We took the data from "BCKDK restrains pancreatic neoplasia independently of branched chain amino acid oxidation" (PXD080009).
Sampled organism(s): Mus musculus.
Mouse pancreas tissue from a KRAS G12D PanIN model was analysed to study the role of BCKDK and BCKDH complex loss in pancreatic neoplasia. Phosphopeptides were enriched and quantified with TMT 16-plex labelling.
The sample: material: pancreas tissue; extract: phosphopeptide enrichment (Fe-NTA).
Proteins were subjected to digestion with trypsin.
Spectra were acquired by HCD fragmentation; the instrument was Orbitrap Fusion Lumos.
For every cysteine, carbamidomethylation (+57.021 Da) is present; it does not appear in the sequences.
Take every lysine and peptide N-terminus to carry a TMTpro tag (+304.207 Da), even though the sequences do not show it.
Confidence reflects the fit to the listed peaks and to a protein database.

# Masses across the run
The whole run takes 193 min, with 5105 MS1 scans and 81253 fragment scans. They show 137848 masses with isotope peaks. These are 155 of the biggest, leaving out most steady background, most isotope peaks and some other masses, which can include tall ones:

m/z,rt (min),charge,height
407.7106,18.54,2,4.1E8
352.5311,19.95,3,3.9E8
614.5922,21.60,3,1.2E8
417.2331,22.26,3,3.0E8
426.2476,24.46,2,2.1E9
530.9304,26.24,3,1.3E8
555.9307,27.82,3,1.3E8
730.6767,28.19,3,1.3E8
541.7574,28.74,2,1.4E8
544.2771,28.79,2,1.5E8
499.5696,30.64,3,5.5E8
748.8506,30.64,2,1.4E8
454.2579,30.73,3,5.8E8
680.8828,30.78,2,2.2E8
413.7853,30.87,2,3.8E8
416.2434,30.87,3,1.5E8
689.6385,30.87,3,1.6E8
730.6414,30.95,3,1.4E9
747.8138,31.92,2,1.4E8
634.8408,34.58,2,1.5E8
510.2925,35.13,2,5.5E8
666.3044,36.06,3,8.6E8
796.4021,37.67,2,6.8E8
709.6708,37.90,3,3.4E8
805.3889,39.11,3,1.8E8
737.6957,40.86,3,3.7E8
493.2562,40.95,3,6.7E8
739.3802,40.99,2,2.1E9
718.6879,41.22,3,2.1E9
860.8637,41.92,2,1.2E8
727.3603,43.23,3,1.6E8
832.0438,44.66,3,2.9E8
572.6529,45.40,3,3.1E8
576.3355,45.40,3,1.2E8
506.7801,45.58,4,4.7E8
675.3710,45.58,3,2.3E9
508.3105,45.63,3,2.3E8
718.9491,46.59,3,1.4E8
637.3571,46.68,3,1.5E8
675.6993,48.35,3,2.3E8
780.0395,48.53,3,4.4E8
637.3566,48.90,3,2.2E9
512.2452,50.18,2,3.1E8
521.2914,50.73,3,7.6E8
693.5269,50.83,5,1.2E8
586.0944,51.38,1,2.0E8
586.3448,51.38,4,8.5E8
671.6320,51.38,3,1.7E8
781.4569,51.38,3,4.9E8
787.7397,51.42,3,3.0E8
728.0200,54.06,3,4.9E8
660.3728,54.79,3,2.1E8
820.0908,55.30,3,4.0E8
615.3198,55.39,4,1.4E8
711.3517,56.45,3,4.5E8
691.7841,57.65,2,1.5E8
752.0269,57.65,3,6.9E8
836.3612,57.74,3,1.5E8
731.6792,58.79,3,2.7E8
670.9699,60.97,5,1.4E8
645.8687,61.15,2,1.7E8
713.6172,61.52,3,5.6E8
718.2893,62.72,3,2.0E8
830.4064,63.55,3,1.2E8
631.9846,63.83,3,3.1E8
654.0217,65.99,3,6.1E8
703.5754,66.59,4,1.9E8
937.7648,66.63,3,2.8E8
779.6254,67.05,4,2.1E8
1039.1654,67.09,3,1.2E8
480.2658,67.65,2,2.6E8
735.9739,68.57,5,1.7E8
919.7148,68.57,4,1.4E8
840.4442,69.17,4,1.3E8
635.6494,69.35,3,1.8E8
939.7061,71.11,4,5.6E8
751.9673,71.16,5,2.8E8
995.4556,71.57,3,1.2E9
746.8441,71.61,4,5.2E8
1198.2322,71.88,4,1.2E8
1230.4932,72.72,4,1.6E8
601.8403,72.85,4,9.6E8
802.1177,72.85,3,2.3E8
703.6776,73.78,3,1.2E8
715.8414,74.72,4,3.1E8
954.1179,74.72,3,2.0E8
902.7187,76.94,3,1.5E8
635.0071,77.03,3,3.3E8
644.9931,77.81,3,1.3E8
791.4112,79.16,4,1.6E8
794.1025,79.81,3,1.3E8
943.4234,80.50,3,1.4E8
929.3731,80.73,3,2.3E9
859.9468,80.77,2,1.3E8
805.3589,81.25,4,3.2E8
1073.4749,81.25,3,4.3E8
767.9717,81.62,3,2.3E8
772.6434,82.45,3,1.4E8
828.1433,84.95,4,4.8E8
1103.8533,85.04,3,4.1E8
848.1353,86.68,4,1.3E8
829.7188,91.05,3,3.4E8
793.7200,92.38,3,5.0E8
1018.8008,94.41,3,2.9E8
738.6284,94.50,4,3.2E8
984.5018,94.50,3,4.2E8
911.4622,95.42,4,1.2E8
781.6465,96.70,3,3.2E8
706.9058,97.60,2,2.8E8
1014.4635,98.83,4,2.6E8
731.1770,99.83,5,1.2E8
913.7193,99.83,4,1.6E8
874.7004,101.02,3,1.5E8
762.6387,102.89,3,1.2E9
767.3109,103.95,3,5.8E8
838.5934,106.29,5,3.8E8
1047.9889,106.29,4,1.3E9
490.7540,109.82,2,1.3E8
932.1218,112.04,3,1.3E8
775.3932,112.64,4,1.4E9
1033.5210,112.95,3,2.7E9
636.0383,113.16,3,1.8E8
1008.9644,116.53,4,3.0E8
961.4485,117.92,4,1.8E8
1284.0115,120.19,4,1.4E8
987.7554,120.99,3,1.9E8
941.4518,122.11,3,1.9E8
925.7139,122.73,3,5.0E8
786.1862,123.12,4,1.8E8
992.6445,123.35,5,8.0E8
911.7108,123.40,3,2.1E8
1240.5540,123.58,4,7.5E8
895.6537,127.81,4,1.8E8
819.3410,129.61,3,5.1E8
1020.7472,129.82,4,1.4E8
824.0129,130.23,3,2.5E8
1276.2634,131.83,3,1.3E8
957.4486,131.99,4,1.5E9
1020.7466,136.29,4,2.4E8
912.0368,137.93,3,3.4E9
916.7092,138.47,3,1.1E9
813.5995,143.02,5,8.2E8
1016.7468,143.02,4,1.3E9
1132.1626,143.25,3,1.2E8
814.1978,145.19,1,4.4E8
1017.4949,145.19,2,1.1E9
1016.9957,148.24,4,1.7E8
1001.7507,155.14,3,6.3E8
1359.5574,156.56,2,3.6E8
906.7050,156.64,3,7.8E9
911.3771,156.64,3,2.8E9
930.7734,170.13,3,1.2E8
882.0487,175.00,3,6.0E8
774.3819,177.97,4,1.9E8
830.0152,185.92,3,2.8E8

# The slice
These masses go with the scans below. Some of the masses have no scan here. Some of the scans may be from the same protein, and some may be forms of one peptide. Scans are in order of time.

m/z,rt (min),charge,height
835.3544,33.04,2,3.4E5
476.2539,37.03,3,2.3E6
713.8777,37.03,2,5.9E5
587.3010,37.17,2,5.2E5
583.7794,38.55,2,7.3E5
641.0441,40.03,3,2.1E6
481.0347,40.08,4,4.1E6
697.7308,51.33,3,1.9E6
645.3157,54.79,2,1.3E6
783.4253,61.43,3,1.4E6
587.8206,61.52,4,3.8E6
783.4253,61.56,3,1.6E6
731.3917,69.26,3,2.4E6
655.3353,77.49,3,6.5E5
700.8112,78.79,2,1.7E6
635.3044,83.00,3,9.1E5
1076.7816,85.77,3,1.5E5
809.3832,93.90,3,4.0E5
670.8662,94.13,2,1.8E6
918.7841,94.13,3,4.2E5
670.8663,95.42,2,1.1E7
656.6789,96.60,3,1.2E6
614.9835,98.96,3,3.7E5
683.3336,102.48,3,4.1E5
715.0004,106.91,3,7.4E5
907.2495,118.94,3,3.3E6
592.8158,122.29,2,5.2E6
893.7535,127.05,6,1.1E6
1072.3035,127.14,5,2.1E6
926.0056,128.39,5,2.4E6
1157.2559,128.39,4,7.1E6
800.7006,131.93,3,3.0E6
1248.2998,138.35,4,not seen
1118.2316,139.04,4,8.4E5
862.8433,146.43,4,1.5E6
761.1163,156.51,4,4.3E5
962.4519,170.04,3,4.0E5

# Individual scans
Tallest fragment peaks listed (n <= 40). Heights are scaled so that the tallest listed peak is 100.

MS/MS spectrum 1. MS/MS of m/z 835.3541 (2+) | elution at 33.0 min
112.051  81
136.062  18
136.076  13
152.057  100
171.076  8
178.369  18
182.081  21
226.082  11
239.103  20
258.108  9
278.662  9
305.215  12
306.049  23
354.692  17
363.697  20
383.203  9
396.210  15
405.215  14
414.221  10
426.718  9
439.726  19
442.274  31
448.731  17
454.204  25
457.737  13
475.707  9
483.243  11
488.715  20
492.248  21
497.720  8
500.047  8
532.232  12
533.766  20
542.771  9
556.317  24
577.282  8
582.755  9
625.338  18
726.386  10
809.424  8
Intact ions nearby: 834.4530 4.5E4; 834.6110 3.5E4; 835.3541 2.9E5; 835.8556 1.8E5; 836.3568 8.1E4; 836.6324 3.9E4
Likeliest peptide: HNS(ph)TTSSTSSGGY
Confidence: fairly high, 85%
Competing matches: HNST(ph)TSSTSSGGY (very low, 10%)
Same sequence; the site is what is uncertain.
Protein: Abl interactor 1 (Abi1, Q8CBW3)
Fragment annotation for the leading candidate: y1 at 182.081, y2 at 239.103, b1 at 442.274, b2 at 556.317, b3-H3PO4 at 625.338, b4-H3PO4 at 726.386, b6-H3PO4^2 at 457.737, b6-H2O^2 at 497.720, immonium Y at 136.076, whole tag at 305.215

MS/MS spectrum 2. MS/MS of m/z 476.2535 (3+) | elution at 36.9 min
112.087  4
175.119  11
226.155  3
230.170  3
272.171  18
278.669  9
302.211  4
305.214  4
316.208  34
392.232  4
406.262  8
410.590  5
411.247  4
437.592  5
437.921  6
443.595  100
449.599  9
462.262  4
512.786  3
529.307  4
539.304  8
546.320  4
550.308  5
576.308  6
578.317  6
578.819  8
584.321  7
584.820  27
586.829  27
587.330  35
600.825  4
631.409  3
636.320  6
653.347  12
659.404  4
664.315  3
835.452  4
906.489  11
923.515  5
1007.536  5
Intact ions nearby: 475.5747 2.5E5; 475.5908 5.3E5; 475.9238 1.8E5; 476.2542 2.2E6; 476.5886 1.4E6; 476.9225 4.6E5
Likeliest peptide: TAS(ph)LNQRPR
Confidence: high, 99%
Competing matches: n/a
Protein: Abl interactor 1 (Abi1, Q8CBW3)
Fragment annotation: y1 at 175.119, y2 at 272.171, y4^2 at 278.669, y6^2 at 392.232, b1 at 406.262, y3-NH3 at 411.247, y4-NH3 at 539.304, y5-NH3 at 653.347, y8-H3PO4 at 923.515, y8-H3PO4^2 at 462.262, b3-H3PO4 at 546.320, b4-H3PO4 at 659.404, b7-H3PO4^2 at 529.307, precursor-H3PO4^3 at 443.595, immonium R-NH3 at 112.087, whole tag at 305.214

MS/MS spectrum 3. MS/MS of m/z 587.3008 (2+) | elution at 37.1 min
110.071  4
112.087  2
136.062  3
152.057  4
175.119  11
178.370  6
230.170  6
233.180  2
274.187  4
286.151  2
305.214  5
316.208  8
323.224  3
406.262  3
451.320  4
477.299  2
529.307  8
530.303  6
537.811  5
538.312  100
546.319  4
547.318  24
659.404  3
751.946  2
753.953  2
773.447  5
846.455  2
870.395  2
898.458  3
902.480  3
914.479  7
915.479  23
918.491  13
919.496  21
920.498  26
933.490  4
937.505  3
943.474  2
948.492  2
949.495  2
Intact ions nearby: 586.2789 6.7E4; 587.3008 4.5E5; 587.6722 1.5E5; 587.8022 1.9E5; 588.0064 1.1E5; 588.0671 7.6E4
Likeliest peptide: TAS(ph)LNQR
Confidence: fairly high, 95%
Competing matches: n/a
Protein: Abl interactor 1 (Abi1, Q8CBW3)
Fragment annotation: y1 at 175.119, y4 at 530.303, b1 at 406.262, b2 at 477.299, y2-NH3 at 286.151, b3-H3PO4 at 546.319, b4-H3PO4 at 659.404, b5-H3PO4 at 773.447, precursor-H3PO4^2 at 538.312, immonium R-NH3 at 112.087, whole tag at 305.214

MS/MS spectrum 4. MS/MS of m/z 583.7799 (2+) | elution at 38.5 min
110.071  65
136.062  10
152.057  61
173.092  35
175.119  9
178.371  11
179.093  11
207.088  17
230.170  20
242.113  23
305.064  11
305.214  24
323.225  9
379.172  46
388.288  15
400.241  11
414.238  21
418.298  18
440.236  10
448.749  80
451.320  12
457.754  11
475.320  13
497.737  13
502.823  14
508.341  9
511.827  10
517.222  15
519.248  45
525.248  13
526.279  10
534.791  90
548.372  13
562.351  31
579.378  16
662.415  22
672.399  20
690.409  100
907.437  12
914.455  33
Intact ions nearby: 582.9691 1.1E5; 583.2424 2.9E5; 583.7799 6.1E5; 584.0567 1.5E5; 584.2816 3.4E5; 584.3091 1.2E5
Likeliest peptide: LGSQHS(ph)PG
Confidence: high, 99%
Competing matches: n/a
Protein: Abl interactor 1 (Abi1, Q8CBW3)
Fragment annotation: y2 at 173.092, b1 at 418.298, b2 at 475.320, b3 at 562.351, b4 at 690.409, b5^2 at 414.238, b6^2 at 497.737, y3-H3PO4 at 242.113, y4-H3PO4 at 379.172, b4-H2O at 672.399, b6-H3PO4^2 at 448.749, a4 at 662.415, precursor-H3PO4^2 at 534.791, internal-HS(ph) at 305.064, immonium H at 110.071, whole tag at 305.214

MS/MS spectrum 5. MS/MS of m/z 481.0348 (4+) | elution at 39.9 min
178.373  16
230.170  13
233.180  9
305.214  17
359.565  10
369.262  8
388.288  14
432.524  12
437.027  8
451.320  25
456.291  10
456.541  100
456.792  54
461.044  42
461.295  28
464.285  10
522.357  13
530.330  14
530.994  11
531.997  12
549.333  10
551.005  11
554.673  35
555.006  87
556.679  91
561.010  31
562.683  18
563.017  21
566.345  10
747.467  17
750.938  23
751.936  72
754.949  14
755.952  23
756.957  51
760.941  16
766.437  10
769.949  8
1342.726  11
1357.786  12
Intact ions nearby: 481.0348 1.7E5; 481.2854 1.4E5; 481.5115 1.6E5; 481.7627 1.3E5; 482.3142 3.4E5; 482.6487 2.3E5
Likeliest peptide: KNS(ph)RPQAK
Confidence: high, 98%
Competing matches: n/a
Protein: Coiled-coil domain-containing protein 9 (Ccdc9, Q8VC31)
Fragment annotation: y1 at 451.320, y2 at 522.357, y4 at 747.467, b1^2 at 369.262, precursor-H3PO4^4 at 456.541, whole tag at 305.214, precursor-H3PO4^4 isotope at 456.792

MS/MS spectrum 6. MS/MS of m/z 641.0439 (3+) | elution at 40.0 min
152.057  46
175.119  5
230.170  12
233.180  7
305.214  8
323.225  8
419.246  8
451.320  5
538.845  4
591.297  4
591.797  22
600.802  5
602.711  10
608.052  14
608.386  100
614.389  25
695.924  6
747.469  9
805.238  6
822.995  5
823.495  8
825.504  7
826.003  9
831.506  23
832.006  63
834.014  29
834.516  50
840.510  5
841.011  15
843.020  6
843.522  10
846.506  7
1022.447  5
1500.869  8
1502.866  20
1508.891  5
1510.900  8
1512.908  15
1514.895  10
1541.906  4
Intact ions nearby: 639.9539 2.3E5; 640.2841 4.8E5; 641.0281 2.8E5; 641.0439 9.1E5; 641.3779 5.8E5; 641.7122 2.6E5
Likeliest peptide: KNS(ph)RPQAK
Confidence: fairly high, 90%
Competing matches: n/a
Protein: Coiled-coil domain-containing protein 9 (Ccdc9, Q8VC31)
Fragment annotation: y1 at 451.320, y4 at 747.469, b4-H3PO4^2 at 538.845, precursor-H3PO4^3 at 608.386, whole tag at 305.214

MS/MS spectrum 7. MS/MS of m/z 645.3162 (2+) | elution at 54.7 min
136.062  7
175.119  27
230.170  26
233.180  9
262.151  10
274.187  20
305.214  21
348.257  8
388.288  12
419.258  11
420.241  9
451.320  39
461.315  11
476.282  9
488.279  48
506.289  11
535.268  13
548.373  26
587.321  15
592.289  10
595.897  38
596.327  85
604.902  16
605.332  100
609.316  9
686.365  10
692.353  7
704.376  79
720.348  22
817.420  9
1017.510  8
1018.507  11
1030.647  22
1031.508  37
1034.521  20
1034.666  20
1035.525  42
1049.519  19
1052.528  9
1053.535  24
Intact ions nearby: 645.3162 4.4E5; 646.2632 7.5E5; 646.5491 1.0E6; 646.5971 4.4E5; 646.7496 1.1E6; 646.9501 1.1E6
Likeliest peptide: NS(ph)PMTISR
Confidence: high, 99%
Competing matches: n/a
Protein: Telomeric repeat-binding factor 2 (Terf2, O35144)
Fragment annotation: y1 at 175.119, y2 at 262.151, y4 at 476.282, y6 at 704.376, b1 at 419.258, y6-H2O at 686.365, b2-H3PO4 at 488.279, b5-H3PO4 at 817.420, precursor-H3PO4^2 at 596.327, whole tag at 305.214

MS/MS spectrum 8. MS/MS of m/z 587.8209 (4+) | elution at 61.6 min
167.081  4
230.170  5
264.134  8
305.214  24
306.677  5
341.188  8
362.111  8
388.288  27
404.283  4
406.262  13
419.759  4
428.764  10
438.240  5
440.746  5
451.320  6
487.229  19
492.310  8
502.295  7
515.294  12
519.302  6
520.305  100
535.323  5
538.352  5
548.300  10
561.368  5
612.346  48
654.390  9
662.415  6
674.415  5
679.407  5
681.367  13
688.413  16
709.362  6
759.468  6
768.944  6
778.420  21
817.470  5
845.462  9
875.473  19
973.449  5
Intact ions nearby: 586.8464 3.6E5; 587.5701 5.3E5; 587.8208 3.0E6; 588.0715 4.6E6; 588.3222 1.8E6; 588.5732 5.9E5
Likeliest peptide: TNPPTQKPPS(ph)PPVSGR
Confidence: high, 99%
Competing matches: n/a
Protein: Abl interactor 1 (Abi1, Q8CBW3)
Fragment annotation: y5 at 515.294, y6 at 612.346, y6^2 at 306.677, y9 at 973.449, y9^2 at 487.229, b1 at 406.262, b2 at 520.305, b7^2 at 688.413, y7-H3PO4 at 681.367, y7-H3PO4^2 at 341.188, y8-H3PO4 at 778.420, y9-H3PO4 at 875.473, y9-H3PO4^2 at 438.240, y10-H3PO4^2 at 654.390, y12-H3PO4^2 at 768.944, y13-H3PO4^2 at 817.470, b2-H2O at 502.295, b7-H2O^2 at 679.407, a2 at 492.310, internal-PPS(ph) at 362.111, internal-QK at 561.368, internal-TQK at 662.415, internal-PTQK at 759.468, whole tag at 305.214

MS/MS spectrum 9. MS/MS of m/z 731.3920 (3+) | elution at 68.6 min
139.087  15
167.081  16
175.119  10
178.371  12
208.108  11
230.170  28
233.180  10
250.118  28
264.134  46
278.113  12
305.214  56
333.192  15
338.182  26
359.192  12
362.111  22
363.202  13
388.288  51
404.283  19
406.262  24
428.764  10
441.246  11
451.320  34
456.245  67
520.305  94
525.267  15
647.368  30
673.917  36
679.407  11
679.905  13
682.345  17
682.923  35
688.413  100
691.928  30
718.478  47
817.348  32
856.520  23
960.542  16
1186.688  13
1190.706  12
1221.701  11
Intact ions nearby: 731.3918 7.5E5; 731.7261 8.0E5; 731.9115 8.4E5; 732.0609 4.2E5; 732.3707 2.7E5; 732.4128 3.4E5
Relative to scan 8, the neutral mass is about 156.10 Da lighter. Recurring here: scan 8's b1, b2 and b7^2. Moved by the same mass: that scan's y5 to 359.192 (y4 here), y6 to 456.245 (y5 here), y9 to 817.348 (y8 here).
Likeliest peptide: TNPPTQKPPS(ph)PPVSG
Confidence: fairly high, 85%
Competing matches: n/a
Protein: Abl interactor 1 (Abi1, Q8CBW3)
Fragment annotation: y4 at 359.192, y5 at 456.245, y8 at 817.348, b1 at 406.262, b2 at 520.305, b7^2 at 688.413, y6-H3PO4 at 525.267, b7-H2O^2 at 679.407, b7-NH3^2 at 679.905, internal-PPS(ph) at 362.111, internal-PPTQK at 856.520, whole tag at 305.214

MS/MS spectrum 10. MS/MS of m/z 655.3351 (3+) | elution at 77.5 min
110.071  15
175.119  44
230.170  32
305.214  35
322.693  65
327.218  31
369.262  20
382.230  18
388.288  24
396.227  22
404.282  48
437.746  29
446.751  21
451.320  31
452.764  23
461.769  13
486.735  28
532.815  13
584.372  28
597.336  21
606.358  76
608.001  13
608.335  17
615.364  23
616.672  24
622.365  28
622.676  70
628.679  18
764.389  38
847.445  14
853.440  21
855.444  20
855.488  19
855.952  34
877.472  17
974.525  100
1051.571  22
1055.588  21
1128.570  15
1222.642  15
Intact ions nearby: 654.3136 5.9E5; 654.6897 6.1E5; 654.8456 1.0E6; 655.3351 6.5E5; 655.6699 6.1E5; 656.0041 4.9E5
Likeliest peptide: RNS(ph)FTPLSSSNTIR
Confidence: fairly high, 90%
Competing matches: n/a
Protein: 6-phosphofructo-2-kinase/fructose-2,6-bisphosphatase 2 (Pfkfb2, P70265)
Fragment annotation: y1 at 175.119, y7 at 764.389, y8 at 877.472, y9 at 974.525, y11 at 1222.642, b3-H3PO4^2 at 322.693, b4-H3PO4^2 at 396.227, b5-H3PO4^2 at 446.751, b5-H2O^2 at 486.735, precursor-H3PO4^3 at 622.676, whole tag at 305.214

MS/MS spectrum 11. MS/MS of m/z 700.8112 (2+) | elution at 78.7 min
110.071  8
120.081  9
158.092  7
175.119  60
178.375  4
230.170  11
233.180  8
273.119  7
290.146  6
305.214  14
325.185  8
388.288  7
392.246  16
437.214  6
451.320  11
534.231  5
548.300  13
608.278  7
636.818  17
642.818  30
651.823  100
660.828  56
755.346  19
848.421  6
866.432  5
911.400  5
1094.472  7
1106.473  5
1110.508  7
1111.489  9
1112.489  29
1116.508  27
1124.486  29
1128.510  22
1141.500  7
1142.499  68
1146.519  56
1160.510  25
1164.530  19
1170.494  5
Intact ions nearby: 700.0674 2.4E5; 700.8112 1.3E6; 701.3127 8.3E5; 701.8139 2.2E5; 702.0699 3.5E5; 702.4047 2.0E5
Likeliest peptide: SSS(ph)FGNFDR
Confidence: medium, 65%
Competing matches: SS(ph)SFGNFDR (very low, 35%)
Same sequence; the site is what is uncertain.
Protein: SAM domain-containing protein SAMSN-1 (Samsn1, P57725)
Fragment annotation for the leading candidate: y1 at 175.119, y2 at 290.146, y3 at 437.214, y5 at 608.278, y6 at 755.346, b1 at 392.246, y1-NH3 at 158.092, y2-NH3 at 273.119, y4-NH3 at 534.231, y8-H3PO4 at 911.400, b3-H3PO4 at 548.300, b6-H3PO4 at 866.432, precursor-H3PO4^2 at 651.823, immonium F at 120.081, whole tag at 305.214

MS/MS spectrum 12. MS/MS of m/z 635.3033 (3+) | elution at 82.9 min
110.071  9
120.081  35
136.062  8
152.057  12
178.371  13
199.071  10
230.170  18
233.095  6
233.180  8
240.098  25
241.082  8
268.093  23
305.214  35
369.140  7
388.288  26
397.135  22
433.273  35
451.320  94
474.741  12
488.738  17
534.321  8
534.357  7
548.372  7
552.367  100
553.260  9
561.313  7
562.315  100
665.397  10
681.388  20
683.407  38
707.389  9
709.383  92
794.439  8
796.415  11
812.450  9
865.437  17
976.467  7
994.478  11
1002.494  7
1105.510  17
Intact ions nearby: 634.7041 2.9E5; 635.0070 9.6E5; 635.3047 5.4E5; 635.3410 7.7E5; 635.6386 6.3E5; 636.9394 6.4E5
Likeliest peptide: QEFSS(ph)EEMTK
Confidence: fairly high, 95%
Competing matches: n/a
Protein: Vascular cell adhesion protein 1 (Vcam1, P29533)
Fragment annotation: y1 at 451.320, y2 at 552.367, y3 at 683.407, y4 at 812.450, b1 at 433.273, b2 at 562.315, b3 at 709.383, b4 at 796.415, y2-H2O at 534.357, y3-H2O at 665.397, y4-H2O at 794.439, b5-H3PO4 at 865.437, b6-H3PO4 at 994.478, a2 at 534.321, a3 at 681.388, internal-MT at 233.095, immonium F at 120.081, whole tag at 305.214

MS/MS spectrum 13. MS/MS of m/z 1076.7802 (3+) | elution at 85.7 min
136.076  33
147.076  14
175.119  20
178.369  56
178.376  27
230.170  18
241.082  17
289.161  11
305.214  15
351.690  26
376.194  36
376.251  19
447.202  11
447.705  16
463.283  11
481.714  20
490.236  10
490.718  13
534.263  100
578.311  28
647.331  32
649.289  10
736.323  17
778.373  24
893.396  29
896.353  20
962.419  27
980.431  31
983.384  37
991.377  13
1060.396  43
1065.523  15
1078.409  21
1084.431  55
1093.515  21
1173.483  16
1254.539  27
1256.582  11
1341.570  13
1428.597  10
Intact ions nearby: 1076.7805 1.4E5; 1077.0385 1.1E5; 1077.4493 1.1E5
Likeliest peptide: ASDS(ph)MDSLYSGQSSSSGITSCSDGTSNR
Confidence: high, 99%
Competing matches: n/a
Protein: SAM domain-containing protein SAMSN-1 (Samsn1, P57725)
Fragment annotation: y1 at 175.119, y2 at 289.161, y3 at 376.194, y5 at 534.263, y6 at 649.289, y7 at 736.323, y8 at 896.353, y9 at 983.384, y10 at 1084.431, y12 at 1254.539, y13 at 1341.570, y14 at 1428.597, b1 at 376.251, b2 at 463.283, b3 at 578.311, b6 at 991.377, b7 at 1078.409, b4-H3PO4 at 647.331, b5-H3PO4 at 778.373, b6-H3PO4 at 893.396, b7-H3PO4 at 980.431, b7-H2O at 1060.396, b8-H3PO4 at 1093.515, b8-H2O at 1173.483, b9-H3PO4 at 1256.582, immonium Y at 136.076, whole tag at 305.214

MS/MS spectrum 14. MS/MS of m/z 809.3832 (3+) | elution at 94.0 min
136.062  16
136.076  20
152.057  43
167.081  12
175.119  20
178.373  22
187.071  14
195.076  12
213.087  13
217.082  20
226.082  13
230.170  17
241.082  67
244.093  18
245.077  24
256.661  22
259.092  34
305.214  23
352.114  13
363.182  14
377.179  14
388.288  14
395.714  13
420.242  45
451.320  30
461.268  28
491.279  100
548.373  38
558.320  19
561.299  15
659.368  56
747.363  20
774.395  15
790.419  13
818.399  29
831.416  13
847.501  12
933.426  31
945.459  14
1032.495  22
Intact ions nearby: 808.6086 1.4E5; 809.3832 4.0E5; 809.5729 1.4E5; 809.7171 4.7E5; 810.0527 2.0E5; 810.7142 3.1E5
Likeliest peptide: SS(ph)PPPLSGASEVDAGELGSER
Confidence: medium, 80%
Competing matches: S(ph)SPPPLSGASEVDAGELGSER (very low, 10%)
Same sequence; the site is what is uncertain.
Protein: Protein C-mannosyl-transferase DPY19L1 (Dpy19l1, A6X919)
Fragment annotation for the leading candidate: y1 at 175.119, y5 at 561.299, y7 at 747.363, y8 at 818.399, y9 at 933.426, y10 at 1032.495, b2-H3PO4 at 461.268, b3-H3PO4 at 558.320, internal-DAG at 244.093, whole tag at 305.214

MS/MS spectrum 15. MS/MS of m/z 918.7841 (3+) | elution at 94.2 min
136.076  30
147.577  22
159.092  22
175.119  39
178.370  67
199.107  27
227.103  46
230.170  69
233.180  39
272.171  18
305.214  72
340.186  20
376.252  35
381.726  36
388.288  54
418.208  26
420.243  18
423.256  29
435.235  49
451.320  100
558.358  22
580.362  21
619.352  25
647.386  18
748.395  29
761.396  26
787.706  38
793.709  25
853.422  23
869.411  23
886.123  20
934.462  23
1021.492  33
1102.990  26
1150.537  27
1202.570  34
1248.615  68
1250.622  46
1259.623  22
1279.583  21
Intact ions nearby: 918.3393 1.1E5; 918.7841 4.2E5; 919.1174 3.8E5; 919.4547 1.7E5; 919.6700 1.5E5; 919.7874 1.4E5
Likeliest peptide: ALS(ph)EEKEEESGEEALPYR
Confidence: high, 99%
Competing matches: n/a
Protein: SAM domain-containing protein SAMSN-1 (Samsn1, P57725)
Fragment annotation: y1 at 175.119, y3 at 435.235, y5 at 619.352, y6 at 748.395, y8 at 934.462, y9 at 1021.492, y10 at 1150.537, y11 at 1279.583, b1 at 376.252, y3-NH3 at 418.208, b3-H3PO4 at 558.358, precursor-H3PO4^3 at 886.123, immonium Y at 136.076, whole tag at 305.214

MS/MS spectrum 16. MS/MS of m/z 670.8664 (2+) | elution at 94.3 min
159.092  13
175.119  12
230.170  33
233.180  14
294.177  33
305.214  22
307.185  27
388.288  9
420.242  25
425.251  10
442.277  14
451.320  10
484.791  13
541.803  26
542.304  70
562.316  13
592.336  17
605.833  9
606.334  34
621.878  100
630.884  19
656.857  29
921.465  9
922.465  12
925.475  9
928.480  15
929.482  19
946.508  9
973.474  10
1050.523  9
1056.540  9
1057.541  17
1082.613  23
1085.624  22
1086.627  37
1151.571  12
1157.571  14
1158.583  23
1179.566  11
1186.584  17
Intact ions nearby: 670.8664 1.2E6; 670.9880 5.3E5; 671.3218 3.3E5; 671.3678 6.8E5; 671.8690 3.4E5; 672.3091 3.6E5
Likeliest peptide: ASVGS(ph)LPGLR
Confidence: very low, 30%
Competing matches: AS(ph)VGSLPGLR (very low, 30%)
Same sequence; the site is what is uncertain.
Protein: G-protein-signaling modulator 1 (Gpsm1, Q6IR34), if the peptide is right
Fragment annotation for the leading candidate: y1 at 175.119, y4 at 442.277, y4-NH3 at 425.251, precursor-H3PO4^2 at 621.878, whole tag at 305.214

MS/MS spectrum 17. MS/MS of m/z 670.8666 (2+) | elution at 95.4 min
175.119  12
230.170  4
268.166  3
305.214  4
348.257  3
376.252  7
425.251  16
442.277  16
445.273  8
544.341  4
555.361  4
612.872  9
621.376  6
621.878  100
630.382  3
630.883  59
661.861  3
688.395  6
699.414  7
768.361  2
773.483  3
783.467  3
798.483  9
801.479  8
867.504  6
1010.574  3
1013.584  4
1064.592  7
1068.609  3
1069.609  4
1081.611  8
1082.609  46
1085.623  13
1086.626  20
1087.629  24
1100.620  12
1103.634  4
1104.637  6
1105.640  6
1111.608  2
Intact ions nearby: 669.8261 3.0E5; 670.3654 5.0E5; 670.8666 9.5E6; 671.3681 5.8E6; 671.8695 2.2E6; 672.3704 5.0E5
Likeliest peptide: AS(ph)VGSLPGLR
Confidence: high, 99%
Competing matches: n/a
Protein: G-protein-signaling modulator 1 (Gpsm1, Q6IR34)
Fragment annotation: y1 at 175.119, y4 at 442.277, y5 at 555.361, y7 at 699.414, y8 at 798.483, b1 at 376.252, y4-NH3 at 425.251, y9-H3PO4 at 867.504, b2-H3PO4 at 445.273, b3-H3PO4 at 544.341, b5-H3PO4 at 688.395, b5-H2O at 768.361, b6-H3PO4 at 801.479, a1 at 348.257, precursor-H3PO4^2 at 621.878, precursor-H2O^2 at 661.861, internal-LPG at 268.166, whole tag at 305.214

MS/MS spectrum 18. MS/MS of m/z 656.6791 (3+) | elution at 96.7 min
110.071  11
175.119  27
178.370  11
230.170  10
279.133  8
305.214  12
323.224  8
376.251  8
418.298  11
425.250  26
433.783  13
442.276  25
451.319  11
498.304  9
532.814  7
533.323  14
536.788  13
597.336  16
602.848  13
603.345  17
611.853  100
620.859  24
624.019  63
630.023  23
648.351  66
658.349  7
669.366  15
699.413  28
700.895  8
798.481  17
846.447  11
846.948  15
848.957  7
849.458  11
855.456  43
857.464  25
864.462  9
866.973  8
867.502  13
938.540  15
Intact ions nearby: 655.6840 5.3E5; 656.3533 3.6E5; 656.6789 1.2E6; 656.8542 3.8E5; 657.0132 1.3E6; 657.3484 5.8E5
Against scan 17, this peptide measures about 627.30 Da heavier. The peaks in common include that scan's y1, y4, y7 and y8.
Likeliest peptide: LDDQRAS(ph)VGSLPGLR
Confidence: high, 99%
Competing matches: n/a
Protein: G-protein-signaling modulator 1 (Gpsm1, Q6IR34)
Fragment annotation: y1 at 175.119, y4 at 442.276, y7 at 699.413, y8 at 798.481, b1 at 418.298, b2 at 533.323, b3 at 648.351, y4-NH3 at 425.250, y9-H3PO4 at 867.502, y10-H3PO4 at 938.540, y12-H3PO4^2 at 611.853, y13-H3PO4^2 at 669.366, b7-H3PO4^2 at 536.788, b10-H3PO4^2 at 658.349, precursor-H3PO4^3 at 624.019, whole tag at 305.214

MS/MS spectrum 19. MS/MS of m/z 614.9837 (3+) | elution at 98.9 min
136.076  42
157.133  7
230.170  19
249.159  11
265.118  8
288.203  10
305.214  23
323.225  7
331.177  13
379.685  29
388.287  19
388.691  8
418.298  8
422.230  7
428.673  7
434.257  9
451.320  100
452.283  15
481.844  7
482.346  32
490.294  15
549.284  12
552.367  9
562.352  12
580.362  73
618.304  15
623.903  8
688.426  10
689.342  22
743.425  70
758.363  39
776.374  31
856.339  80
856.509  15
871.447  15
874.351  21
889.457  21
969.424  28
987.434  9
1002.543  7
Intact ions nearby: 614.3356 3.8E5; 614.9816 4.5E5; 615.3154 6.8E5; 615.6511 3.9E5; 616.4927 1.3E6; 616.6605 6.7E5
Likeliest peptide: EDS(ph)ASLLYEK
Confidence: high, 99%
Competing matches: n/a
Protein: Microtubule-associated serine/threonine-protein kinase 4 (Mast4, Q811L6)
Fragment annotation: y1 at 451.320, y2 at 580.362, y3 at 743.425, y4 at 856.509, b1 at 434.257, b2 at 549.284, b5 at 874.351, b6 at 987.434, y2-H2O at 562.352, b3-H3PO4 at 618.304, b4-H3PO4 at 689.342, b5-H3PO4 at 776.374, b5-H2O at 856.339, b6-H3PO4 at 889.457, b6-H2O at 969.424, b7-H3PO4 at 1002.543, immonium Y at 136.076, whole tag at 305.214

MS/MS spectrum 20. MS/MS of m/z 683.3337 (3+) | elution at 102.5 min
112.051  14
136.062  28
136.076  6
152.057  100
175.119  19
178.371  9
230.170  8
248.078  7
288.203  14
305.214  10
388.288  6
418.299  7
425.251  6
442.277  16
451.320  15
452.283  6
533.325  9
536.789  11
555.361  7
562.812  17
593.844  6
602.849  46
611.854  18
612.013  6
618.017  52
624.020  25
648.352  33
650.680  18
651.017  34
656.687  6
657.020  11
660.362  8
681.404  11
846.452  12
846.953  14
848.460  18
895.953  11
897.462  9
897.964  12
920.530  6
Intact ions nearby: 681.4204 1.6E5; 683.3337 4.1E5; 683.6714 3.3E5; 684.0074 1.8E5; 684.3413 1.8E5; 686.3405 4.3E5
Against scan 18, the neutral mass is about 79.96 Da heavier. Shared peaks include scan 18's b1, b2, b3, y1 and y4.
Likeliest peptide: LDDQRAS(ph)VGS(ph)LPGLR
Confidence: high, 99%
Competing matches: n/a
Protein: G-protein-signaling modulator 1 (Gpsm1, Q6IR34)
Fragment annotation: y1 at 175.119, y2 at 288.203, y4 at 442.277, y5 at 555.361, b1 at 418.299, b2 at 533.325, b3 at 648.352, y4-NH3 at 425.251, y7-H3PO4 at 681.404, b7-H3PO4^2 at 536.789, precursor-H3PO4^3 at 650.680, whole tag at 305.214, precursor-H3PO4^3 isotope at 651.017

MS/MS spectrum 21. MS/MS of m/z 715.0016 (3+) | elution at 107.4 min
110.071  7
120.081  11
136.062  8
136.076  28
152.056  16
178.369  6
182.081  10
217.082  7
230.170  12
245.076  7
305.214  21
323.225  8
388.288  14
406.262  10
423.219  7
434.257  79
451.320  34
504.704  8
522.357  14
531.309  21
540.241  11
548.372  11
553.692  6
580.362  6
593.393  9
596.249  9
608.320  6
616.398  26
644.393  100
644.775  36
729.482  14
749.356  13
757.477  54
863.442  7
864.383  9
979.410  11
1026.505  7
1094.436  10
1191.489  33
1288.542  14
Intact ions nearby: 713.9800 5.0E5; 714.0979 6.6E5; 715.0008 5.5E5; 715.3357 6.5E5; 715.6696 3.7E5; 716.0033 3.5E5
Likeliest peptide: EPLLPPDDDT(ph)RDNVY
Confidence: high, 99%
Competing matches: n/a
Protein: Cadherin-1 (Cdh1, P09803)
Fragment annotation: y1 at 182.081, b1 at 434.257, b2 at 531.309, b3 at 644.393, b4 at 757.477, y6-H3PO4 at 749.356, y7-H3PO4 at 864.383, y8-H3PO4 at 979.410, y9-H3PO4 at 1094.436, y10-H3PO4 at 1191.489, y10-H3PO4^2 at 596.249, y11-H3PO4 at 1288.542, y11-H3PO4^2 at 644.775, a1 at 406.262, a3 at 616.398, a4 at 729.482, immonium Y at 136.076, whole tag at 305.214

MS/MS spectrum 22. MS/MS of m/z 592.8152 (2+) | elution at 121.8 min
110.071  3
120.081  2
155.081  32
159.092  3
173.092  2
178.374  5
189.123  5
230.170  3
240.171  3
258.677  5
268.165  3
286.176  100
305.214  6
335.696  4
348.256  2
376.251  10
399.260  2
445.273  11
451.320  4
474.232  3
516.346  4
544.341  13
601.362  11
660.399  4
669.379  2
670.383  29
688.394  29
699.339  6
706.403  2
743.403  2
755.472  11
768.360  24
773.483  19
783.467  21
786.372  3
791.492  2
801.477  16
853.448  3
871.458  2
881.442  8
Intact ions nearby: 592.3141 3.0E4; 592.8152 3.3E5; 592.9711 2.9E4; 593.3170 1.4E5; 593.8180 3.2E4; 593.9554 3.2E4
Compared with scan 17, the neutral mass is about 156.10 Da lighter. Shared peaks include that scan's b1. Shifted by that mass: that scan's y4 to 286.176 (y3 here), y5 to 399.260 (y4 here).
Likeliest peptide: AS(ph)VGSLPGL
Confidence: high, 99%
Competing matches: n/a
Protein: G-protein-signaling modulator 1 (Gpsm1, Q6IR34)
Fragment annotation: y2 at 189.123, y3 at 286.176, y4 at 399.260, b1 at 376.251, b4 at 699.339, b5 at 786.372, y3-H2O at 268.165, b2-H3PO4 at 445.273, b3-H3PO4 at 544.341, b4-H3PO4 at 601.362, b5-H3PO4 at 688.394, b5-H2O at 768.360, b6-H3PO4 at 801.477, b6-H2O at 881.442, a1 at 348.256, internal-PG at 155.081, whole tag at 305.214

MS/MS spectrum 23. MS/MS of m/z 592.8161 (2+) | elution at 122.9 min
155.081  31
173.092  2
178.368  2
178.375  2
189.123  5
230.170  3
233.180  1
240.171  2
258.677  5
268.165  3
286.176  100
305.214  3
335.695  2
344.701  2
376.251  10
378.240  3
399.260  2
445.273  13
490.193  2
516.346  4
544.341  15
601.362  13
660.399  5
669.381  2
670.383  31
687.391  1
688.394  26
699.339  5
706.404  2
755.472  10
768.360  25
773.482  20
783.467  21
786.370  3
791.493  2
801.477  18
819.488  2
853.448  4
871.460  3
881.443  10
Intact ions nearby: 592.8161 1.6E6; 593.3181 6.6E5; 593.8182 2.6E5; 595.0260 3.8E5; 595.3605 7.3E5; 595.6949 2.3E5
The same precursor as scan 22. The peaks in common include that scan's b1, b4, b5, y2, y3 and y4.
Likeliest peptide: AS(ph)VGSLPGL
Confidence: high, 99%
Competing matches: n/a
Protein: G-protein-signaling modulator 1 (Gpsm1, Q6IR34)
Fragment annotation: y2 at 189.123, y3 at 286.176, y4 at 399.260, b1 at 376.251, b4 at 699.339, b5 at 786.370, y3-H2O at 268.165, b2-H3PO4 at 445.273, b3-H3PO4 at 544.341, b4-H3PO4 at 601.362, b5-H3PO4 at 688.394, b5-H2O at 768.360, b6-H3PO4 at 801.477, b6-H2O at 881.443, internal-PG at 155.081, whole tag at 305.214

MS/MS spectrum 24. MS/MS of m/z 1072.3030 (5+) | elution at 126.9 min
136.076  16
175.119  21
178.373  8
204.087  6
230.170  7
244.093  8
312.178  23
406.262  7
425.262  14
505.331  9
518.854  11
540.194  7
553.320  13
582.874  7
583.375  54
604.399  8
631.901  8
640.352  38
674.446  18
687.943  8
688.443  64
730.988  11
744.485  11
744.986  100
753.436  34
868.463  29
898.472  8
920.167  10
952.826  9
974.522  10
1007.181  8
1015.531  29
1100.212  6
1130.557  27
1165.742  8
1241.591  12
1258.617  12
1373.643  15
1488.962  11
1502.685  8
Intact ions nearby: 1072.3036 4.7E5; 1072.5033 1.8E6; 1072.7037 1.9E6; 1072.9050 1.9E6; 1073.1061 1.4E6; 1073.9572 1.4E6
Likeliest peptide: TVVKEPLLPPDDDT(ph)RDNVYYYDEEGGGEEDQDFDLSQLHR
Confidence: low, 55%
Competing matches: TVVKEPLLPPDDDTRDNVYYY(ph)DEEGGGEEDQDFDLSQLHR (very low, 15%); TVVKEPLLPPDDDTRDNVYY(ph)YDEEGGGEEDQDFDLSQLHR (very low, 15%); TVVKEPLLPPDDDTRDNVY(ph)YYDEEGGGEEDQDFDLSQLHR (very low, 15%)
Same sequence; the site is what is uncertain.
Protein: Cadherin-1 (Cdh1, P09803)
Fragment annotation for the leading candidate: y1 at 175.119, y2 at 312.178, y3 at 425.262, y4 at 553.320, y5 at 640.352, y6 at 753.436, y7 at 868.463, y8 at 1015.531, y9 at 1130.557, y10 at 1258.617, y11 at 1373.643, y12 at 1502.685, b1 at 406.262, b2 at 505.331, b3 at 604.399, b4^2 at 518.854, b5 at 1165.742, b5^2 at 583.375, b6^2 at 631.901, b7^2 at 688.443, b8 at 1488.962, b8^2 at 744.986, b18^3 at 898.472, b19^3 at 952.826, b20^3 at 1007.181, y10-NH3 at 1241.591, internal-DQ at 244.093, internal-PPDDD at 540.194, immonium Y at 136.076

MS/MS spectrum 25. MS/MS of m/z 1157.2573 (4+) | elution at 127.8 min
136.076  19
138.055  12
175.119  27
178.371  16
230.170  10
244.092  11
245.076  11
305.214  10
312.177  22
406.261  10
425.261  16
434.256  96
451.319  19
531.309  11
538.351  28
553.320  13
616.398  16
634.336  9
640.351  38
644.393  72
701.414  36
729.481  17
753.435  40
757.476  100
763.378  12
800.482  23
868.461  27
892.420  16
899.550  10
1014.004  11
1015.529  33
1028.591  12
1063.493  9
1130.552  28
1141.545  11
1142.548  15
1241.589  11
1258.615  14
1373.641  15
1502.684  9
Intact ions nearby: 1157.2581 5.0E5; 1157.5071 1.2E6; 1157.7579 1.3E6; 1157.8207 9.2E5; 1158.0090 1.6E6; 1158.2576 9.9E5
Compared with scan 21, this peptide measures about 2483.02 Da heavier. Shared peaks include that scan's b1, b2, b3 and b4.
Likeliest peptide: EPLLPPDDDT(ph)RDNVYYYDEEGGGEEDQDFDLSQLHR
Confidence: medium, 80%
Competing matches: n/a
Protein: Cadherin-1 (Cdh1, P09803), if the peptide is right
Fragment annotation: y1 at 175.119, y2 at 312.177, y3 at 425.261, y4 at 553.320, y5 at 640.351, y6 at 753.435, y7 at 868.461, y8 at 1015.529, y9 at 1130.552, y10 at 1258.615, y11 at 1373.641, y12 at 1502.684, b1 at 434.256, b2 at 531.309, b3 at 644.393, b4 at 757.476, y10-NH3 at 1241.589, b15-H3PO4^2 at 1014.004, a1 at 406.261, a3 at 616.398, a4 at 729.481, internal-DQ at 244.092, internal-DE at 245.076, immonium Y at 136.076, whole tag at 305.214

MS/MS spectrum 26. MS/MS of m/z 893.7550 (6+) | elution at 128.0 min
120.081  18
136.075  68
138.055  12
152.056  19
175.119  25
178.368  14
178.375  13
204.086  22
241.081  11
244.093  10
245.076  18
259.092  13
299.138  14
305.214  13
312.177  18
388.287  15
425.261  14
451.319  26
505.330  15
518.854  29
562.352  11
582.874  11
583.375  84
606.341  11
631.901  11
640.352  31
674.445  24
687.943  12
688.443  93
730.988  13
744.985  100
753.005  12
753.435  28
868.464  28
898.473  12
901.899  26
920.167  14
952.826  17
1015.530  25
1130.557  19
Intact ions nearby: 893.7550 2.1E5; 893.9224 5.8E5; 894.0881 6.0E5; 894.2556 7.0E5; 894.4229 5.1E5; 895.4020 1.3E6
Likeliest peptide: TVVKEPLLPPDDDTRDNVYYY(ph)DEEGGGEEDQDFDLSQLHR
Confidence: very low, 25%
Competing matches: TVVKEPLLPPDDDTRDNVYY(ph)YDEEGGGEEDQDFDLSQLHR (very low, 20%); TVVKEPLLPPDDDTRDNVY(ph)YYDEEGGGEEDQDFDLSQLHR (very low, 20%); TVVKEPLLPPDDDT(ph)RDNVYYYDEEGGGEEDQDFDLSQLHR (very low, 20%)
Same sequence; the site is what is uncertain.
Protein: Cadherin-1 (Cdh1, P09803)
Fragment annotation for the leading candidate: y1 at 175.119, y2 at 312.177, y3 at 425.261, y5 at 640.352, y6 at 753.435, y7 at 868.464, y8 at 1015.530, y9 at 1130.557, y16^2 at 901.899, b2 at 505.330, b4^2 at 518.854, b5^2 at 583.375, b6^2 at 631.901, b7^2 at 688.443, b8^2 at 744.985, internal-EE-H2O at 241.081, internal-DQ at 244.093, internal-DE at 245.076, internal-EE at 259.092, internal-KE at 562.352, immonium F at 120.081, immonium Y at 136.075, whole tag at 305.214

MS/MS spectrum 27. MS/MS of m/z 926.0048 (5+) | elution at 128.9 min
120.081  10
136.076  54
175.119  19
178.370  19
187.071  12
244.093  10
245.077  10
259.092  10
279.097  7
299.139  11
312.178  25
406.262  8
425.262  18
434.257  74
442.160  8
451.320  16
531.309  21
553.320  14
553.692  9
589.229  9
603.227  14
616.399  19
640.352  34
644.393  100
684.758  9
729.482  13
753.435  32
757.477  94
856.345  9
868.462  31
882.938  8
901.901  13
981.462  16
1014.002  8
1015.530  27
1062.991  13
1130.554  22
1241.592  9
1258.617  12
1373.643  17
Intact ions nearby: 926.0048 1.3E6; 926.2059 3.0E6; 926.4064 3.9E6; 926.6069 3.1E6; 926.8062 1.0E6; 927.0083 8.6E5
Against scan 21, the neutral mass is about 2483.00 Da heavier. The peaks in common include that scan's b1, b2, b3 and b4.
Likeliest peptide: EPLLPPDDDT(ph)RDNVYYYDEEGGGEEDQDFDLSQLHR
Confidence: high, 99%
Competing matches: n/a
Protein: Cadherin-1 (Cdh1, P09803)
Fragment annotation: y1 at 175.119, y2 at 312.178, y3 at 425.262, y4 at 553.320, y5 at 640.352, y6 at 753.435, y7 at 868.462, y8 at 1015.530, y9 at 1130.554, y10 at 1258.617, y11 at 1373.643, y16^2 at 901.901, b1 at 434.257, b2 at 531.309, b3 at 644.393, b4 at 757.477, b14^2 at 981.462, b15^2 at 1062.991, y10-NH3 at 1241.592, b13-H3PO4^2 at 882.938, b15-H3PO4^2 at 1014.002, a1 at 406.262, a3 at 616.399, a4 at 729.482, internal-EG at 187.071, internal-DQ at 244.093, internal-DE at 245.077, internal-EE at 259.092, internal-YD at 279.097, internal-YYD at 442.160, immonium F at 120.081, immonium Y at 136.076

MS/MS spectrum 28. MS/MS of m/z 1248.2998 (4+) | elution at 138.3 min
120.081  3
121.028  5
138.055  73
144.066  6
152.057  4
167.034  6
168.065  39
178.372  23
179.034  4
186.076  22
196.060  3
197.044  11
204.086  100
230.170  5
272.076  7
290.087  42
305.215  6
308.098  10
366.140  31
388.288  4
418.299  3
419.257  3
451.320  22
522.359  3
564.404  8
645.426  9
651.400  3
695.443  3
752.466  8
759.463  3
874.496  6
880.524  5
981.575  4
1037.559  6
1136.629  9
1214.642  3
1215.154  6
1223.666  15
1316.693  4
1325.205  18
Likeliest peptide: no confident match

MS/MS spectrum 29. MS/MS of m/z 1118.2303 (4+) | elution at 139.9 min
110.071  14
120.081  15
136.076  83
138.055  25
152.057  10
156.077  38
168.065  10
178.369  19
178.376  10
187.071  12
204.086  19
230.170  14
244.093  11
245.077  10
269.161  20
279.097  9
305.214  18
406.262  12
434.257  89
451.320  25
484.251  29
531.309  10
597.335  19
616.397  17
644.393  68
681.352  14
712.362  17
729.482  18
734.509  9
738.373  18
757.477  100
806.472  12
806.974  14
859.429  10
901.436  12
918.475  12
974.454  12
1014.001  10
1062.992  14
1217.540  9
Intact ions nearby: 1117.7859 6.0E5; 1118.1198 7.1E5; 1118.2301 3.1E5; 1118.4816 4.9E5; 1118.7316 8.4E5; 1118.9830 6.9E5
Relative to scan 27, the neutral mass is about 156.10 Da lighter. The peaks in common include that scan's b1, b2, b3, b4 and b15^2. Shifted by that mass: that scan's y2 to 156.077 (y1 here), y3 to 269.161 (y2 here), y5 to 484.251 (y4 here), y6 to 597.335 (y5 here), y7 to 712.362 (y6 here).
Likeliest peptide: EPLLPPDDDT(ph)RDNVYYYDEEGGGEEDQDFDLSQLH
Confidence: medium, 80%
Competing matches: EPLLPPDDDTRDNVY(ph)YYDEEGGGEEDQDFDLSQLH (very low, 5%)
Same sequence; the site is what is uncertain.
Protein: Cadherin-1 (Cdh1, P09803)
Fragment annotation for the leading candidate: y1 at 156.077, y2 at 269.161, y4 at 484.251, y5 at 597.335, y6 at 712.362, y7 at 859.429, y8 at 974.454, y10 at 1217.540, b1 at 434.257, b2 at 531.309, b3 at 644.393, b4 at 757.477, b15^2 at 1062.992, b15-H3PO4^2 at 1014.001, a1 at 406.262, a3 at 616.397, a4 at 729.482, internal-EG at 187.071, internal-DQ at 244.093, internal-DE at 245.077, internal-YD at 279.097, immonium H at 110.071, immonium F at 120.081, immonium Y at 136.076, whole tag at 305.214

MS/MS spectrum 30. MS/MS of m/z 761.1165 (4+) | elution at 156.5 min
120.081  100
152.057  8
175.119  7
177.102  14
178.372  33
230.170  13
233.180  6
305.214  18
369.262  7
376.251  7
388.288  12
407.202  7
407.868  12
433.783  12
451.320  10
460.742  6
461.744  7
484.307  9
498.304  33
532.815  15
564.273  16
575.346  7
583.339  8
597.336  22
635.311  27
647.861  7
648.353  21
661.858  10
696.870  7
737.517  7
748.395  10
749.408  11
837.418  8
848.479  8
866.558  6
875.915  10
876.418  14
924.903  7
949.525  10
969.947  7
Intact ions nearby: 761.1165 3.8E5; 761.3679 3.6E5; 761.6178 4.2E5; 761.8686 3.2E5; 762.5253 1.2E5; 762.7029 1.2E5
Likeliest peptide: AAQSSVTAS(ph)PQTEEFFDLIASSQSR
Confidence: medium, 80%
Competing matches: AAQSSVTASPQT(ph)EEFFDLIASSQSR (very low, 5%)
Same sequence; the site is what is uncertain.
Protein: G-protein-signaling modulator 1 (Gpsm1, Q6IR34)
Fragment annotation for the leading candidate: y1 at 175.119, y5 at 564.273, y6 at 635.311, y7 at 748.395, b1 at 376.251, b3 at 575.346, b5 at 749.408, b6 at 848.479, b7 at 949.525, immonium F at 120.081, whole tag at 305.214

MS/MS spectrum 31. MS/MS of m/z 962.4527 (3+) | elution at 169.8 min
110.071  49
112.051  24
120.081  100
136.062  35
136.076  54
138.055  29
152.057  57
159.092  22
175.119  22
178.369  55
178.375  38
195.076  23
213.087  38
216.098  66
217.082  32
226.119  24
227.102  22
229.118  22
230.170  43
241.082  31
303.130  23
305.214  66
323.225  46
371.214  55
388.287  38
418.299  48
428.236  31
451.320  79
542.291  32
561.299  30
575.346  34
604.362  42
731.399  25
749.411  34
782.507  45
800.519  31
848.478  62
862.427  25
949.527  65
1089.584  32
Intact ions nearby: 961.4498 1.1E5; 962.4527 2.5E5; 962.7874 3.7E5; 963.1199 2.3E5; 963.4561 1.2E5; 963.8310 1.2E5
Likeliest peptide: AAQSSVTAS(ph)PQTEEFFDLIASSQS
Confidence: low, 55%
Competing matches: n/a
Protein: G-protein-signaling modulator 1 (Gpsm1, Q6IR34), if the peptide is right
Fragment annotation: b3 at 575.346, b5 at 749.411, b6 at 848.478, b7 at 949.527, y2-H2O at 216.098, y2-NH3 at 217.082, y3-H2O at 303.130, b5-H2O at 731.399, b9-H3PO4 at 1089.584, immonium F at 120.081, whole tag at 305.214

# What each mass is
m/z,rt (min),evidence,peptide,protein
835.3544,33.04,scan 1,HNS(ph)TTSSTSSGGY (site uncertain),Abi1
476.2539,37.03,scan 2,TAS(ph)LNQRPR,Abi1
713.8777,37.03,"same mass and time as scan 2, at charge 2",TAS(ph)LNQRPR,Abi1
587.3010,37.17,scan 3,TAS(ph)LNQR,Abi1
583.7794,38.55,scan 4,LGSQHS(ph)PG,Abi1
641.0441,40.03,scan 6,KNS(ph)RPQAK,Ccdc9
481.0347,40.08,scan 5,KNS(ph)RPQAK,Ccdc9
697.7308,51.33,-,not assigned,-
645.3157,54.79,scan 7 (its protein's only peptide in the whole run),NS(ph)PMTISR,Terf2 (rests on one peptide)
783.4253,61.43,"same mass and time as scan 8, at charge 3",TNPPTQKPPS(ph)PPVSGR,Abi1
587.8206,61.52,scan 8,TNPPTQKPPS(ph)PPVSGR,Abi1
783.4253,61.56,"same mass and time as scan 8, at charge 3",TNPPTQKPPS(ph)PPVSGR,Abi1
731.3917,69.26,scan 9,TNPPTQKPPS(ph)PPVSG,Abi1
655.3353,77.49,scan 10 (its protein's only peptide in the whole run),RNS(ph)FTPLSSSNTIR,Pfkfb2 (rests on one peptide)
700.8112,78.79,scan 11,SSS(ph)FGNFDR (site uncertain),Samsn1
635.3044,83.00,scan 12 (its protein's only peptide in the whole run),QEFSS(ph)EEMTK,Vcam1 (rests on one peptide)
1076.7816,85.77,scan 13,ASDS(ph)MDSLYSGQSSSSGITSCSDGTSNR,Samsn1
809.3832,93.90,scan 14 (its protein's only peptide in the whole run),SS(ph)PPPLSGASEVDAGELGSER (site uncertain),Dpy19l1 (rests on one peptide)
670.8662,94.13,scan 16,ASVGS(ph)LPGLR (only a guess),"Gpsm1, if the peptide is right"
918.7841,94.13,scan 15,ALS(ph)EEKEEESGEEALPYR,Samsn1
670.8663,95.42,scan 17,AS(ph)VGSLPGLR,Gpsm1
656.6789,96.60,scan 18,LDDQRAS(ph)VGSLPGLR,Gpsm1
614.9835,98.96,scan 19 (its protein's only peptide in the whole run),EDS(ph)ASLLYEK,Mast4 (rests on one peptide)
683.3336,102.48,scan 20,LDDQRAS(ph)VGS(ph)LPGLR,Gpsm1
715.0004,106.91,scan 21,EPLLPPDDDT(ph)RDNVY,Cdh1
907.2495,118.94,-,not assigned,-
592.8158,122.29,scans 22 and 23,AS(ph)VGSLPGL,Gpsm1
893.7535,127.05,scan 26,TVVKEPLLPPDDDTRDNVYYY(ph)DEEGGGEEDQDFDLSQLHR (site uncertain),Cdh1
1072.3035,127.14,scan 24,TVVKEPLLPPDDDT(ph)RDNVYYYDEEGGGEEDQDFDLSQLHR (site uncertain),Cdh1
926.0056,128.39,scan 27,EPLLPPDDDT(ph)RDNVYYYDEEGGGEEDQDFDLSQLHR,Cdh1
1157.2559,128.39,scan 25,EPLLPPDDDT(ph)RDNVYYYDEEGGGEEDQDFDLSQLHR (uncertain),"Cdh1, if the peptide is right"
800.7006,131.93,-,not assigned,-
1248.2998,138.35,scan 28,not assigned,-
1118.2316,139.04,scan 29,EPLLPPDDDT(ph)RDNVYYYDEEGGGEEDQDFDLSQLH (site uncertain),Cdh1
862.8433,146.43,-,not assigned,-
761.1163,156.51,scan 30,AAQSSVTAS(ph)PQTEEFFDLIASSQSR (site uncertain),Gpsm1
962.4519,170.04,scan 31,AAQSSVTAS(ph)PQTEEFFDLIASSQS (uncertain),"Gpsm1, if the peptide is right"

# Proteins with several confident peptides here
- Scans 1, 2, 3, 4, 8 and 9: 6 peptides of Abl interactor 1 (Abi1, Q8CBW3). These scans cover residues 174-189, 220-227, 229-237 and 294-306 of its 481 residues.
- Scans 11, 13 and 15: 3 peptides of SAM domain-containing protein SAMSN-1 (Samsn1, P57725). These scans cover residues 21-29, 88-105 and 122-149 of its 372 residues.
- Scans 17, 18, 20, 22, 23 and 30: 4 peptides of G-protein-signaling modulator 1 (Gpsm1, Q6IR34). These scans cover residues 535-559 and 561-575 of its 673 residues. Scans 16 and 31 may belong here too.
- Scans 21, 24, 26, 27 and 29: 4 peptides of Cadherin-1 (Cdh1, P09803). These scans cover residues 737-776 of its 884 residues. Scan 25 may belong here too.